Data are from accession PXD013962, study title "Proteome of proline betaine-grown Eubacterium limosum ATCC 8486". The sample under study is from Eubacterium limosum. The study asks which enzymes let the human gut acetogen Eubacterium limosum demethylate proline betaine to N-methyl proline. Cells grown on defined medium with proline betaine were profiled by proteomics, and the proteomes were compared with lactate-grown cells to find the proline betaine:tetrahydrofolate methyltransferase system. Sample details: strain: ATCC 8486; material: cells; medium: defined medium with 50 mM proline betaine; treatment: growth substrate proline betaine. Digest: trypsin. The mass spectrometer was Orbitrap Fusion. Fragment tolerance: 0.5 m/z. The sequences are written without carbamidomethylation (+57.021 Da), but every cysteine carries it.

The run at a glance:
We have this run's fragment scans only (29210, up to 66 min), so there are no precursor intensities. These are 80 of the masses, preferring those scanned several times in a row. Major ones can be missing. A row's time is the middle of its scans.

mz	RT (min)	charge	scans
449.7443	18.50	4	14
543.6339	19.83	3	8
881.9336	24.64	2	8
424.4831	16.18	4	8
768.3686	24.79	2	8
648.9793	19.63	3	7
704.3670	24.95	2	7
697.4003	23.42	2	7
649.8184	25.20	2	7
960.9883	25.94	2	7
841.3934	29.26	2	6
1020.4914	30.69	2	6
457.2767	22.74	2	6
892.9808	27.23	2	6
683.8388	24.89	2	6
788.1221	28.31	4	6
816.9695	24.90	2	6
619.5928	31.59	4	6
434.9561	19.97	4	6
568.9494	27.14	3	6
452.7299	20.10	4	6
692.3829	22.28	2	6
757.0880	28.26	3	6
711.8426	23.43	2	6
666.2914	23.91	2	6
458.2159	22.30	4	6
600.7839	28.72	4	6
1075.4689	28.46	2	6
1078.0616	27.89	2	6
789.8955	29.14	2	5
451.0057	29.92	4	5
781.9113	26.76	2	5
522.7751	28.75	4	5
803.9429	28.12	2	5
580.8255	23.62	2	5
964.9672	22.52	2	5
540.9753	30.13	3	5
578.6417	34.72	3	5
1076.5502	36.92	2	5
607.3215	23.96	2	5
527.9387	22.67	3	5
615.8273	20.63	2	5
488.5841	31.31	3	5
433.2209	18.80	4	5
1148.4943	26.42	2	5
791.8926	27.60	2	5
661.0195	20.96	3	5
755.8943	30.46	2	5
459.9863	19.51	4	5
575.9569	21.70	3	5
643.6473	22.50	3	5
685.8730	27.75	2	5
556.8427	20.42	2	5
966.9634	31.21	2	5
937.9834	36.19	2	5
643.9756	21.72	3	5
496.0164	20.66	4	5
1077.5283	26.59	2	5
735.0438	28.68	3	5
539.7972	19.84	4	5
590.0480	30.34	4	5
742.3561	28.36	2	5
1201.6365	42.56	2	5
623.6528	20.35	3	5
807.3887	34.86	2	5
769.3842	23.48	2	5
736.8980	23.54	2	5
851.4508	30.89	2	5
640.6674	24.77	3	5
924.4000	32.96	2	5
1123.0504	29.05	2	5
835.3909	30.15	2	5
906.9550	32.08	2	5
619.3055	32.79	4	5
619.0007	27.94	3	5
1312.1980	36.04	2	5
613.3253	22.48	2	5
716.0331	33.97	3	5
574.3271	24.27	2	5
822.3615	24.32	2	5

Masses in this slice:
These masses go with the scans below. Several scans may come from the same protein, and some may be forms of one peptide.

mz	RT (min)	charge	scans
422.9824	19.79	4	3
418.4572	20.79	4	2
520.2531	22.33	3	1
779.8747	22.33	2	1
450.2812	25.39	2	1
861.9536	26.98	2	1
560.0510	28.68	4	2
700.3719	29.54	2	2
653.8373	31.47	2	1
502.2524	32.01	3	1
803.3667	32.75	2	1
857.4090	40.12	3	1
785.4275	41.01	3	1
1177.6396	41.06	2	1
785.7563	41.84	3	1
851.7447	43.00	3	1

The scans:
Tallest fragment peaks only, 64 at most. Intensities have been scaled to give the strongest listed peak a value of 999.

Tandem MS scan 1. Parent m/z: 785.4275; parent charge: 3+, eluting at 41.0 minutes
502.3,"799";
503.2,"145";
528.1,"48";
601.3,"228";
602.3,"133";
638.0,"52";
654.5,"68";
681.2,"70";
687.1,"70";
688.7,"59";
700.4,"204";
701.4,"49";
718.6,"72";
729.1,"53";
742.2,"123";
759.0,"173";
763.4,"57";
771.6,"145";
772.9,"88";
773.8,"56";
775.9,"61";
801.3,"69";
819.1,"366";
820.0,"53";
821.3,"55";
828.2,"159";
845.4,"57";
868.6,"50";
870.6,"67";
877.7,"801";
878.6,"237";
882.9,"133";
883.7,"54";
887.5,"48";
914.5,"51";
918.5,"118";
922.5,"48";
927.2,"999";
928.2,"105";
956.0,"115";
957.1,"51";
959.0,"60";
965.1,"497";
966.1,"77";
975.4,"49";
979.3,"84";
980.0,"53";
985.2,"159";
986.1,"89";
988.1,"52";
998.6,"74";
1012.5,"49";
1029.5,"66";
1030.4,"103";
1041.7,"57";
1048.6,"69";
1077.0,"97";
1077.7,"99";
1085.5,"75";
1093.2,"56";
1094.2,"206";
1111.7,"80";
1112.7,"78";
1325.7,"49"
Putative IDs:
* IQNSAIEELITLDTLVVPEEK (confidence 0.90)
From: Ribose-phosphate pyrophosphokinase (prs, A0AAC9QT26)
Peak assignments:
ion	m/z
y4	502.3
y4 iso1	503.2
y5	601.3
y6	700.4
y6 iso1	701.4
b14^2	771.6
b15-18^2	819.1
b15^2	828.2
b16^2	877.7
y8	914.5
b17^2	927.2
b9	998.6
y9-17	1012.5
y9	1029.5
b10	1111.7
b12	1325.7

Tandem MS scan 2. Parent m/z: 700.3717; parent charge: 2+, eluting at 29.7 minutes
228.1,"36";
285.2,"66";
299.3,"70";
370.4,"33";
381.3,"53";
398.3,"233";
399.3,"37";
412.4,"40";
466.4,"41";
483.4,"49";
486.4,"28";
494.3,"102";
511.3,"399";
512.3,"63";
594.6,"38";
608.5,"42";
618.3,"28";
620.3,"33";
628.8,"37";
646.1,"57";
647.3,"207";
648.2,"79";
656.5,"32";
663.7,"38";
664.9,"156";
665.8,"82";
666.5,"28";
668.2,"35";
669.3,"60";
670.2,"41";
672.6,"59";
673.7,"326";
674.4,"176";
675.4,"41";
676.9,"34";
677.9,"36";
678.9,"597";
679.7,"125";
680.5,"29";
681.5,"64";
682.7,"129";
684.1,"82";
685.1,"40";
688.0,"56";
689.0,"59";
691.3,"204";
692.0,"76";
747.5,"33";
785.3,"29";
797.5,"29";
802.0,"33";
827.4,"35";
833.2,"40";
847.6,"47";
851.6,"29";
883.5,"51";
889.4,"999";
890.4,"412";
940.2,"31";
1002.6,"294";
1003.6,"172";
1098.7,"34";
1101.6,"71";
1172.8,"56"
Putative IDs:
* INAVIPYYGYAR (confidence 0.99)
From: Ribose-phosphate pyrophosphokinase (prs, A0AAC9QT26)
Peak assignments:
ion	m/z
b2	228.1
b3	299.3
a4	370.4
b4-17	381.3
b4	398.3
b4 iso1	399.3
y4	466.4
a5	483.4
b5-17	494.3
b5	511.3
b5 iso1	512.3
b6	608.5
prec-18^2	691.3
y7	889.4
y7 iso1	890.4
y8	1002.6
y8 iso1	1003.6
y9	1101.6
y10	1172.8

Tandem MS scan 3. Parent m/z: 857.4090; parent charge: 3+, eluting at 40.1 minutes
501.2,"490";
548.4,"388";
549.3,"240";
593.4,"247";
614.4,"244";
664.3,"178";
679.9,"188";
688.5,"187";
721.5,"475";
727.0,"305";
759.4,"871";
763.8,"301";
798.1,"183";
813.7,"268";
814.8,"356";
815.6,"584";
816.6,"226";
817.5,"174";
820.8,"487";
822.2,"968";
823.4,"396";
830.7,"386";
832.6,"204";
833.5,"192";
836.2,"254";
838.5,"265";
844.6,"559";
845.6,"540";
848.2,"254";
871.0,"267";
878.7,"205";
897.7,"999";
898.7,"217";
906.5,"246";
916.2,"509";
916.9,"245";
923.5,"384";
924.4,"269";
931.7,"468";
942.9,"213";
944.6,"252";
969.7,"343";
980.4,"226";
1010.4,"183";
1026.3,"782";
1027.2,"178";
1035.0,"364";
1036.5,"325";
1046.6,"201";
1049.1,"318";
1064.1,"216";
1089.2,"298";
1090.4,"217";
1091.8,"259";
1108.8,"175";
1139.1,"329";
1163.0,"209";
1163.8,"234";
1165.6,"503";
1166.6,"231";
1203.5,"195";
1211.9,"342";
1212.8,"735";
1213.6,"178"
Putative IDs:
* NCILIDDMIDTAGTITTGADALM(+15.99)K with an M+1 precursor (confidence 0.98)
From: Ribose-phosphate pyrophosphokinase (prs, A0AAC9QT26)
Peak assignments:
ion	m/z
b4	501.2
y5	593.4
b5	614.4
y6	664.3
b12^2	688.5
y7	721.5
y16^2	798.1
y8	822.2
y8 iso1	823.4
b7	844.6
y9-17	906.5
b17-18^2	916.2
y9	923.5
y9 iso1	924.4
b18-18^2	944.6
y20^2	1035.0
y10	1036.5
b20^2	1046.6
y21^2	1091.8
b10	1203.5
b23^2	1211.9

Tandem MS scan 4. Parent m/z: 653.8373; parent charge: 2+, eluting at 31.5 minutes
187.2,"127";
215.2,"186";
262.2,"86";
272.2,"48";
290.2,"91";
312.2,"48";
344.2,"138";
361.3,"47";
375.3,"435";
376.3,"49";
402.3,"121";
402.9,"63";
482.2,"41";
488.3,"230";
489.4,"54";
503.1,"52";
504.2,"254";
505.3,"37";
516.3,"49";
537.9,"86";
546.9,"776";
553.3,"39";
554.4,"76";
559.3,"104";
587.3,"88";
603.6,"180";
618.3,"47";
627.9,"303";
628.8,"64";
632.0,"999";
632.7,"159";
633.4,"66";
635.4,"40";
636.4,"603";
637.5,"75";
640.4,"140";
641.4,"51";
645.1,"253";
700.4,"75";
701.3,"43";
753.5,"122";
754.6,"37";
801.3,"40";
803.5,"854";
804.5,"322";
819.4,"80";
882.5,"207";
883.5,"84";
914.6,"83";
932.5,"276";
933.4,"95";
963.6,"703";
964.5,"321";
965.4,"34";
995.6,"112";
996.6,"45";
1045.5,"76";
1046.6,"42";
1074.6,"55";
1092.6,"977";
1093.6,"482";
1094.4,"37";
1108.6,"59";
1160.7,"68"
Putative IDs:
* TLECPFAIIDK (confidence 0.99)
From: Ribose-phosphate pyrophosphokinase (prs, A0AAC9QT26)
Peak assignments:
ion	m/z
a2	187.2
b2	215.2
y2	262.2
b3	344.2
y3	375.3
y3 iso1	376.3
y7^2	402.3
y8^2	482.2
y4	488.3
y4 iso1	489.4
b4	504.2
b4 iso1	505.3
y9-18^2	537.9
y9^2	546.9
y5	559.3
y10^2	603.6
prec-18^2	645.1
b7-18	801.3
y7	803.5
y7 iso1	804.5
b7	819.4
b8-18	914.6
b8	932.5
b8 iso1	933.4
y8	963.6
y8 iso1	964.5
b9	1045.5
b9 iso1	1046.6
y9-18	1074.6
y9	1092.6
y9 iso1	1093.6
b10	1160.7

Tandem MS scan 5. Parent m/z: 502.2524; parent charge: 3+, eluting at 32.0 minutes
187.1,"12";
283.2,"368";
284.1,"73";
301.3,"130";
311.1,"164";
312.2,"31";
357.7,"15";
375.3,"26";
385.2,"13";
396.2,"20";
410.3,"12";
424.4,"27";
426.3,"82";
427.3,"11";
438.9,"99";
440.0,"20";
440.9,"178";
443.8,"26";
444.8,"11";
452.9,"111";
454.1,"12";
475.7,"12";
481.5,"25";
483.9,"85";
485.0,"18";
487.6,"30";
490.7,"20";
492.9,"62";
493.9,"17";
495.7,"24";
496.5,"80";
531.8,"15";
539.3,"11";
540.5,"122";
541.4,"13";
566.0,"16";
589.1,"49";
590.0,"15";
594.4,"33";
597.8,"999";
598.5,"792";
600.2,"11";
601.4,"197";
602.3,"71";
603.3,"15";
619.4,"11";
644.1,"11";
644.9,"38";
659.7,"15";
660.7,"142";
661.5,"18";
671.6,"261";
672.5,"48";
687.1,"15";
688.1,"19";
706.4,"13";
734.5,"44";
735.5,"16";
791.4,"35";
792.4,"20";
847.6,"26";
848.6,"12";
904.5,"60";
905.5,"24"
Putative IDs:
* YFDLDHLPELSR (confidence 0.99)
From: ADP-ribose pyrophosphatase (B2M23_07395, A0AAC9QT93)
Peak assignments:
ion	m/z
a2	283.2
y5^2	301.3
b2	311.1
y3	375.3
b6^2	396.2
y7^2 or b3	426.3
b7-18^2	443.8
b7^2	452.9
y8^2	483.9
prec-18^3	496.5
y9^2	540.5
y10^2	597.8
y5	601.4
y5 iso1	602.3
y11^2	671.6
b6	791.4
b6 iso1	792.4
b7	904.5
b7 iso1	905.5

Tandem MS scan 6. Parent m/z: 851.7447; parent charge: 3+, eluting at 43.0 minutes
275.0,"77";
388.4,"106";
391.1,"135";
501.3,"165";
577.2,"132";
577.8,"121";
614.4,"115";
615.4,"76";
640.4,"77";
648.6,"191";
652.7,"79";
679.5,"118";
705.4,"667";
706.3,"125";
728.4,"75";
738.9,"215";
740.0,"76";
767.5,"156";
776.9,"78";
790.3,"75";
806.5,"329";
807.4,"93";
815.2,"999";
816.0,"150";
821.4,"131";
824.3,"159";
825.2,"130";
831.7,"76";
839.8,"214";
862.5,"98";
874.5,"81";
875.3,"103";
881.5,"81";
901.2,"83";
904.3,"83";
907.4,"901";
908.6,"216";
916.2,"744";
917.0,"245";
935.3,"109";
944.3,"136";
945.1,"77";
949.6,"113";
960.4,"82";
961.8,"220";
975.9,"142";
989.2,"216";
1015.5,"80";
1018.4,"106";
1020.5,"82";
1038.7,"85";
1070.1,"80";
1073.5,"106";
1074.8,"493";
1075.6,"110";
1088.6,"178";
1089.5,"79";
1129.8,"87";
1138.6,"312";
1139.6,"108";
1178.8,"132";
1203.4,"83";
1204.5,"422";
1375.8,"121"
Putative IDs:
* NCILIDDMIDTAGTITTGADALMK (confidence 0.99)
From: Ribose-phosphate pyrophosphokinase (prs, A0AAC9QT26)
Peak assignments:
ion	m/z
b2	275.0
b3	388.4
y3	391.1
b4	501.3
y5	577.2
b5	614.4
y6	648.6
b12-18^2	679.5
y7	705.4
y7 iso1	706.3
b14^2	767.5
y16^2	790.3
y8	806.5
y8 iso1	807.4
b15-18^2	815.2
b15^2	824.3
b16^2	874.5
y9	907.4
y9 iso1	908.6
b17-18^2	916.2
b19^2	989.2
y10	1020.5
y21-18^2	1074.8
b9	1088.6
b9 iso1	1089.5
b22-18^2	1129.8
b22^2	1138.6
y12	1178.8
b10	1203.4
b23^2	1204.5
b12	1375.8

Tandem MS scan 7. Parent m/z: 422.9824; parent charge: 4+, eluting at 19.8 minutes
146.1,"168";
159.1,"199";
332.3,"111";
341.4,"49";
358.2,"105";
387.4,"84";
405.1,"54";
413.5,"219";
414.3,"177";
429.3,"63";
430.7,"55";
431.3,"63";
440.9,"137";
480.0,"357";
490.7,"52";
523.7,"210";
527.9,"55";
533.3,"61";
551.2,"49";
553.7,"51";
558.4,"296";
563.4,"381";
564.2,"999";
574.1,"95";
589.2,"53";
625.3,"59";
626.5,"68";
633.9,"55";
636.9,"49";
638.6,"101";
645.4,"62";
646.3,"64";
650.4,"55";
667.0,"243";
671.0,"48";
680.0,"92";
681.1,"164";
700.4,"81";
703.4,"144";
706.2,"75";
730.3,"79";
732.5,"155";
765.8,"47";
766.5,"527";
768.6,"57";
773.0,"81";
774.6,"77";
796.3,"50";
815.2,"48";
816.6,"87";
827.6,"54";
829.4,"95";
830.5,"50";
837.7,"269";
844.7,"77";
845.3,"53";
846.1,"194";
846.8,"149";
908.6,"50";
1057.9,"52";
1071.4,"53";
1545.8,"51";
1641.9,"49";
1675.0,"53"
Putative IDs: no peptide assigned

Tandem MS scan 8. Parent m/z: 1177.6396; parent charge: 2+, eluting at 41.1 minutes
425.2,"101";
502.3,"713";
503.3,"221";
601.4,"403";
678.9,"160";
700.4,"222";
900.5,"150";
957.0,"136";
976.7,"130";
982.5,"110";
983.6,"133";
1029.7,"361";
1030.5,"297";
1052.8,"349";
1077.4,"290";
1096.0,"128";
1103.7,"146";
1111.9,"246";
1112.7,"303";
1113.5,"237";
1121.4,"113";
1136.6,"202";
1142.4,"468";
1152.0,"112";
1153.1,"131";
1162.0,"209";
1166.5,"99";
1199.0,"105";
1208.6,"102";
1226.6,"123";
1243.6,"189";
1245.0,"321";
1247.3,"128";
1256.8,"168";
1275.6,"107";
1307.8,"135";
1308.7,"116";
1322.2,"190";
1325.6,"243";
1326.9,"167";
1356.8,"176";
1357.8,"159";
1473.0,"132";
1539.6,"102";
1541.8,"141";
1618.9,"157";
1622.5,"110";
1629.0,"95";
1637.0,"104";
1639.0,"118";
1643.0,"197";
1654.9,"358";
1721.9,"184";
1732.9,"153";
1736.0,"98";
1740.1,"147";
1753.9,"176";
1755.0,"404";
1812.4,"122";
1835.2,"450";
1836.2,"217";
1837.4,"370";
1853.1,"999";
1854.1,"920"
The same neutral mass as scan 1, in a different charge state and at about the same time. The peaks in common include that scan's b12, y4, y5, y6 and y9.
Putative IDs:
* IQNSAIEELITLDTLVVPEEK (confidence 0.90)
From: Ribose-phosphate pyrophosphokinase (prs, A0AAC9QT26)
Peak assignments:
ion	m/z
b4-18	425.2
y4	502.3
y4 iso1	503.3
y5	601.4
y12^2	678.9
y6	700.4
y9	1029.7
y20^2	1121.4
y11	1243.6
b12-18	1307.8
b12	1325.6
y12	1356.8
y12 iso1	1357.8
b14	1541.8
b15-18	1637.0
b15	1654.9
b16-18	1736.0
b16	1753.9
b17	1853.1
b17 iso1	1854.1

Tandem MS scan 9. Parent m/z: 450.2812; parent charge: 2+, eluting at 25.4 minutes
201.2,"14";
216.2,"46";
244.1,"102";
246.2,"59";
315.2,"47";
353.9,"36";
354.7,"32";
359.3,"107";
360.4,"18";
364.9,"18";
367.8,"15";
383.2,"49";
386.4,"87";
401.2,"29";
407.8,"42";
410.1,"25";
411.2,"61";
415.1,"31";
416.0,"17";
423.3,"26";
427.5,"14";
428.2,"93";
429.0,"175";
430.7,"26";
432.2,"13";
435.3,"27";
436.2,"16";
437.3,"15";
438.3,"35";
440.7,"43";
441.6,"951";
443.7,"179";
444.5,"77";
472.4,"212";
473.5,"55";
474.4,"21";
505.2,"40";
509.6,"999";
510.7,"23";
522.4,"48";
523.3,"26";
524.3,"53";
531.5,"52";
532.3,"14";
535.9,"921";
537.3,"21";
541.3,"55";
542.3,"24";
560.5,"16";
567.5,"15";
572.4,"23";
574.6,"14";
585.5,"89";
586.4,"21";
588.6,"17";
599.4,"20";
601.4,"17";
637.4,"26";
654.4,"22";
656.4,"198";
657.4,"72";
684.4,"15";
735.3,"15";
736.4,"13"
Putative IDs:
* QDAILLVK (confidence 0.99)
From: ADP-ribose pyrophosphatase (B2M23_07395, A0AAC9QT93)
Peak assignments:
ion	m/z
a2	216.2
b2	244.1
y2	246.2
b3	315.2
y3	359.3
y3 iso1	360.4
y7^2	386.4
b4-17	411.2
b4	428.2
prec-18^2	441.6
y4	472.4
y4 iso1	473.5
b5-17	524.3
b5	541.3
b5 iso1	542.3
y5	585.5
y5 iso1	586.4
b6-17	637.4
b6	654.4
y6	656.4
y6 iso1	657.4

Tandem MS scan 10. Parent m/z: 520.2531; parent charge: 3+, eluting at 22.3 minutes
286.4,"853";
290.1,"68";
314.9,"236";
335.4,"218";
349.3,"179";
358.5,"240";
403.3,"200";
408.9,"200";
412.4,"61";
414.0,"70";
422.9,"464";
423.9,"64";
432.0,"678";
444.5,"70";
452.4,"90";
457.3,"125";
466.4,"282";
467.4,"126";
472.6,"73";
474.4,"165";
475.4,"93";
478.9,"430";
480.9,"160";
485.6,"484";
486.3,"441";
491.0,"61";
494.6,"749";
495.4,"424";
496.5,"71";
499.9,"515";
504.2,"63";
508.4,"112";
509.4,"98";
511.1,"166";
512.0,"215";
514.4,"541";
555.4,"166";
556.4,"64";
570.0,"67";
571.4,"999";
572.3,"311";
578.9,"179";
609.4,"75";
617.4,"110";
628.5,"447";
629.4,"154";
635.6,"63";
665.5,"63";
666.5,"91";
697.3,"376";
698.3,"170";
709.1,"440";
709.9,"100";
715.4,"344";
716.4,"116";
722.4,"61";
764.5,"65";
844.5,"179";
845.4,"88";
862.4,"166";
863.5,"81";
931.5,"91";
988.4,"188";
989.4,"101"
Putative IDs:
* AACTHGVFSGPAIDR (confidence 0.99)
From: Ribose-phosphate pyrophosphokinase (prs, A0AAC9QT26)
Peak assignments:
ion	m/z
y5^2	286.4
y2	290.1
y6^2	314.9
b7^2 or y7-18^2	349.3
y7^2	358.5
y3	403.3
b8^2	422.9
y8^2	432.0
y4-17 or b9-18^2	457.3
b9^2	466.4
y4	474.4
b10^2	494.6
prec-18^3	514.4
y5	571.4
y5 iso1	572.3
y6	628.5
y6 iso1	629.4
b13^2	635.6
b7	697.3
b7 iso1	698.3
y13^2	709.1
y7	715.4
y7 iso1	716.4
b8	844.5
b8 iso1	845.4
y8	862.4
y8 iso1	863.5
b9	931.5
b10	988.4
b10 iso1	989.4

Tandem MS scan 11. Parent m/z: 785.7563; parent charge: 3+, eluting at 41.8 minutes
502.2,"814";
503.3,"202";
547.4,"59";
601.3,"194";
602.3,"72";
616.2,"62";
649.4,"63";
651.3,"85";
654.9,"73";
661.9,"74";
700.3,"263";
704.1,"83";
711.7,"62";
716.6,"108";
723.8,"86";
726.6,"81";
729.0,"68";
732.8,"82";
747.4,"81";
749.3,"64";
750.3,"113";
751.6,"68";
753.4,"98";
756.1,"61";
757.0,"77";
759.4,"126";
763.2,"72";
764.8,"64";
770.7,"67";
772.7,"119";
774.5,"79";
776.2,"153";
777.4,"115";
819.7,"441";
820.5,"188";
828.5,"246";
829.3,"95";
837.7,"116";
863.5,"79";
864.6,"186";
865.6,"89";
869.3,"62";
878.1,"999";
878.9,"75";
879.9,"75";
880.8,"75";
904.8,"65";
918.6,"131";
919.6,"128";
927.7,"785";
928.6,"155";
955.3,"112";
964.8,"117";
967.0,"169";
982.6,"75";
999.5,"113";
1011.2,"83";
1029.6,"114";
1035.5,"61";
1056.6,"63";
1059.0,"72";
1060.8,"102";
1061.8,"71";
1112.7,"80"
Relative to scan 8, this peptide measures about 0.98 Da heavier. The peaks in common include scan 8's y4, y5, y6 and y9.
Putative IDs:
* IQN(+0.98)SAIEELITLDTLVVPEEK (confidence 0.60)
* IQ(+0.98)NSAIEELITLDTLVVPEEK (confidence 0.25)
* something unlisted (confidence 0.15)
Too few site-determining ions to place the modification firmly.
From: Ribose-phosphate pyrophosphokinase (prs, A0AAC9QT26)
Peak assignments under the best match:
ion	m/z
y4	502.2
y4 iso1	503.3
y5	601.3
y5 iso1	602.3
b12-18^2	654.9
y6	700.3
b15-18^2	819.7
b15^2	828.5
y15^2	864.6
b16^2	878.1
b17-18^2	918.6
b17^2	927.7
b9	999.5
y9	1029.6
b10 or y20-18^2	1112.7

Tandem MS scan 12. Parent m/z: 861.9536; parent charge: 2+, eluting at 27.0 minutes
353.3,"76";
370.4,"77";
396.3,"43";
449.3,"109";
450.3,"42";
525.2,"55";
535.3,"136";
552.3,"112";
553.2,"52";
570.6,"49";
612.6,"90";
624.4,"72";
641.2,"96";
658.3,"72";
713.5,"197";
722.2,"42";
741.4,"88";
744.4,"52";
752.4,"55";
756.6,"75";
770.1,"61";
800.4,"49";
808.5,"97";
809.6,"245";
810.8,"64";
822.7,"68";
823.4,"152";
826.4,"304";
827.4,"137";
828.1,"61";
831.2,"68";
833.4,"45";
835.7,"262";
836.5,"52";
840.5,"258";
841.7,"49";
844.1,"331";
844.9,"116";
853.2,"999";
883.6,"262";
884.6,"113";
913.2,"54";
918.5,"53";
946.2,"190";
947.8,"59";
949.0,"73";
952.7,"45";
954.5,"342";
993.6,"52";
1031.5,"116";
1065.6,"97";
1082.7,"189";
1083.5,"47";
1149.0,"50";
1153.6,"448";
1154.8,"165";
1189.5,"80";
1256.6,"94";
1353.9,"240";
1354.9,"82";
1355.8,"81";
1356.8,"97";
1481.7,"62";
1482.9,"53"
Putative IDs:
* QLQSIAQAGLTYSTNK (confidence 0.99)
From: ADP-ribose pyrophosphatase (B2M23_07395, A0AAC9QT93)
Peak assignments:
ion	m/z
b3-17	353.3
b3	370.4
y4	449.3
y4 iso1	450.3
b5-18	552.3
b5-18 iso1	553.2
b5	570.6
y5	612.6
b6-17	624.4
b6	641.2
y6	713.5
a7 or y14^2	741.4
b7-17	752.4
y7-18	808.5
b8-18	822.7
b8-17	823.4
y7	826.4
y7 iso1	827.4
b8	840.5
prec-18^2	853.2
y8	883.6
y8 iso1	884.6
y9	954.5
b10-17	993.6
y10-17	1065.6
y10	1082.7
y10 iso1	1083.5
y11	1153.6
y11 iso1	1154.8
b12-18	1256.6
y13	1353.9
y13 iso1	1354.9
y14	1481.7
y14 iso1	1482.9

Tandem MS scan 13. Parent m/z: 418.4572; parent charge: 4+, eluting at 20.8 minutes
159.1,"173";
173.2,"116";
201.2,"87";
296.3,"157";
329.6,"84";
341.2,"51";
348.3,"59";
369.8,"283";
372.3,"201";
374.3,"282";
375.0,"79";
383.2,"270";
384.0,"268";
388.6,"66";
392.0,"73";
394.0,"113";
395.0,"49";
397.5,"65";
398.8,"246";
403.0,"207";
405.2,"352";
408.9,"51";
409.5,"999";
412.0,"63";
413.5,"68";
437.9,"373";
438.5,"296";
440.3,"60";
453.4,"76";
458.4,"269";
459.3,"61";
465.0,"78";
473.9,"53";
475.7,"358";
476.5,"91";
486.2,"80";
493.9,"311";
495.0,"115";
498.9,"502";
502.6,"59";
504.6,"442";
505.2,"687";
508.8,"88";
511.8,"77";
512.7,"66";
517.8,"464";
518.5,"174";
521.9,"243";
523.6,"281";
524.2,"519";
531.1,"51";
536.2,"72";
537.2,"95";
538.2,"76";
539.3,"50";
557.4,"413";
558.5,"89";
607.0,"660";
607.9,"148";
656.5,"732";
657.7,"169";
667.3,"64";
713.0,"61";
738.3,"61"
Putative IDs: none found

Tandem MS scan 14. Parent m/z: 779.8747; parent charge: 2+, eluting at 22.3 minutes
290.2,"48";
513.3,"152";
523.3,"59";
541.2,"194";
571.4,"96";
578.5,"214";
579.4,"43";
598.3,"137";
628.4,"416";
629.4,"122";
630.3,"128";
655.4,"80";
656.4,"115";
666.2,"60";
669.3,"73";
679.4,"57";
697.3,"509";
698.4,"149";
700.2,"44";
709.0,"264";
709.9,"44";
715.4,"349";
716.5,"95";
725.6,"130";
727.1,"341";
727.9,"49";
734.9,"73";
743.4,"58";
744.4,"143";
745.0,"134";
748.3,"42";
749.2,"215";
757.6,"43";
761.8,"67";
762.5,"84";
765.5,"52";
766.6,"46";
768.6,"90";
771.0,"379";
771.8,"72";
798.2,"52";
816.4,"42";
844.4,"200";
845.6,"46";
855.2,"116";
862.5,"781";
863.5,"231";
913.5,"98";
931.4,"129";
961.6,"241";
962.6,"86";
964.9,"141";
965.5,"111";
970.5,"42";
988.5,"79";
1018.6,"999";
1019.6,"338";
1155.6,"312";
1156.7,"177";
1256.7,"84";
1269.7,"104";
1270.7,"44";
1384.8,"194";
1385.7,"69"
Same neutral mass as scan 10, in a different charge state and at about the same time. Recurring here: scan 10's b9, b10, y2, y5, y6, y7, y8 and y13^2.
Putative IDs:
* AACTHGVFSGPAIDR (confidence 0.99)
From: Ribose-phosphate pyrophosphokinase (prs, A0AAC9QT26)
Peak assignments:
ion	m/z
y2	290.2
a5	513.3
b5-18	523.3
b5	541.2
y5	571.4
y11^2	578.5
b6	598.3
y6	628.4
y6 iso1	629.4
a7	669.3
b7-18	679.4
b7	697.3
y13^2	709.0
y7	715.4
y7 iso1	716.5
y14^2	744.4
prec-18^2	771.0
a8	816.4
b8	844.4
y8	862.5
y8 iso1	863.5
b9-18	913.5
b9	931.4
y9	961.6
y9 iso1	962.6
b10-18	970.5
b10	988.5
y10	1018.6
y10 iso1	1019.6
y11	1155.6
y12	1256.7
b13	1269.7
b13 iso1	1270.7
b14	1384.8
b14 iso1	1385.7

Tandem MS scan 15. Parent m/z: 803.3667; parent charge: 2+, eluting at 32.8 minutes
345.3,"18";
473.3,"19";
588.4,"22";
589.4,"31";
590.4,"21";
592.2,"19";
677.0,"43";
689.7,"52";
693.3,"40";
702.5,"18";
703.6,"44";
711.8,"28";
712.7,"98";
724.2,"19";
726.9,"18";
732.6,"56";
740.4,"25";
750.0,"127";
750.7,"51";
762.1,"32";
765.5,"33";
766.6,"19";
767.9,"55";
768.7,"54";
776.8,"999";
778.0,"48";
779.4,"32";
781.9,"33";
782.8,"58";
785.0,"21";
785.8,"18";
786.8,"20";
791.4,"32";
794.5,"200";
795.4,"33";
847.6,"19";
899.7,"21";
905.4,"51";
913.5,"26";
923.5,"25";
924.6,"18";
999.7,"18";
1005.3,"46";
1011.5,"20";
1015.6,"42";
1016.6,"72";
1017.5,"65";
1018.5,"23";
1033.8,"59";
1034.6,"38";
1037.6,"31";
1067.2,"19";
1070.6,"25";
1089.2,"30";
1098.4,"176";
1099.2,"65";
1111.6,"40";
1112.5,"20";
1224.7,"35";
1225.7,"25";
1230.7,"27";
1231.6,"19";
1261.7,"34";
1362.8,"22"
Putative IDs:
* DLFCFETGYQTPK (confidence 0.99)
From: ADP-ribose pyrophosphatase (B2M23_07395, A0AAC9QT93)
Peak assignments:
ion	m/z
y3	345.3
y4	473.3
y6	693.3
y8-18	905.4
b7	913.5
y8	923.5
y8 iso1	924.6
y9	1070.6
y10	1230.7
y10 iso1	1231.6
b10	1261.7
b11	1362.8

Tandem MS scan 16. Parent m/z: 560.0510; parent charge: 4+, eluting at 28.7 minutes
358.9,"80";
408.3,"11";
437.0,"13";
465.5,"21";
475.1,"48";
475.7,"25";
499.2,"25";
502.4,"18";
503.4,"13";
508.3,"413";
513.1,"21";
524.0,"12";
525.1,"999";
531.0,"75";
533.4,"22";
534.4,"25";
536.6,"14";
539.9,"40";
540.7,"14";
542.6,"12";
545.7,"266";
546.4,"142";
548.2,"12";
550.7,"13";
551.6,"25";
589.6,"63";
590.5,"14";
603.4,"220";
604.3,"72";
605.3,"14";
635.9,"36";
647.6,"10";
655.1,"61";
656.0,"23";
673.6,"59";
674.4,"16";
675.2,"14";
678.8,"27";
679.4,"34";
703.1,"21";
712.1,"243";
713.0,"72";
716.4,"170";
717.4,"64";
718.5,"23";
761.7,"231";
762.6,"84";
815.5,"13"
Putative IDs:
* QRPRPNVTEVMNVIGNVEGK (confidence 0.99)
From: Ribose-phosphate pyrophosphokinase (prs, A0AAC9QT26)
Peak assignments:
ion	m/z
b13^3	508.3
b14^3	545.7
y5	546.4
b10^2	589.6
y6	603.4
y6 iso1	604.3
b11^2	655.1
b12^2	712.1
y7	716.4
y7 iso1	717.4
b13^2	761.7

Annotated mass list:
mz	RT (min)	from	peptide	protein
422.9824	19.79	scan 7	no label	-
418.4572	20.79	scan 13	no label	-
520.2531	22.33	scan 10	AACTHGVFSGPAIDR	prs
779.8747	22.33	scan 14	AACTHGVFSGPAIDR	prs
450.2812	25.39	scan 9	QDAILLVK	ADP-ribose pyrophosphatase (A0AAC9QT93)
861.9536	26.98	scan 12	QLQSIAQAGLTYSTNK	ADP-ribose pyrophosphatase (A0AAC9QT93)
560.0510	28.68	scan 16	QRPRPNVTEVMNVIGNVEGK	prs
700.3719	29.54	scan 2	INAVIPYYGYAR	prs
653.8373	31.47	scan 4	TLECPFAIIDK	prs
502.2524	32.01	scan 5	YFDLDHLPELSR	ADP-ribose pyrophosphatase (A0AAC9QT93)
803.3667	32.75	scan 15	DLFCFETGYQTPK	ADP-ribose pyrophosphatase (A0AAC9QT93)
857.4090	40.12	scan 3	NCILIDDMIDTAGTITTGADALM(+15.99)K with an M+1 precursor	prs
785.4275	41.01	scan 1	IQNSAIEELITLDTLVVPEEK	prs
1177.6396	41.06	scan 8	IQNSAIEELITLDTLVVPEEK	prs
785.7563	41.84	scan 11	IQN(+0.98)SAIEELITLDTLVVPEEK (site uncertain)	prs
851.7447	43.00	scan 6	NCILIDDMIDTAGTITTGADALMK	prs

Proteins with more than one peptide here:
- Scans 1, 2, 3, 4, 6, 8, 10, 11, 14 and 16: 6 peptides of Ribose-phosphate pyrophosphokinase (prs, A0AAC9QT26). These scans cover residues 89-100, 186-240 and 248-283 of its 319 residues.
- Scans 5, 9, 12 and 15: 4 peptides of ADP-ribose pyrophosphatase (B2M23_07395, A0AAC9QT93). These scans cover residues 11-26, 56-68, 78-85 and 169-180 of its 205 residues.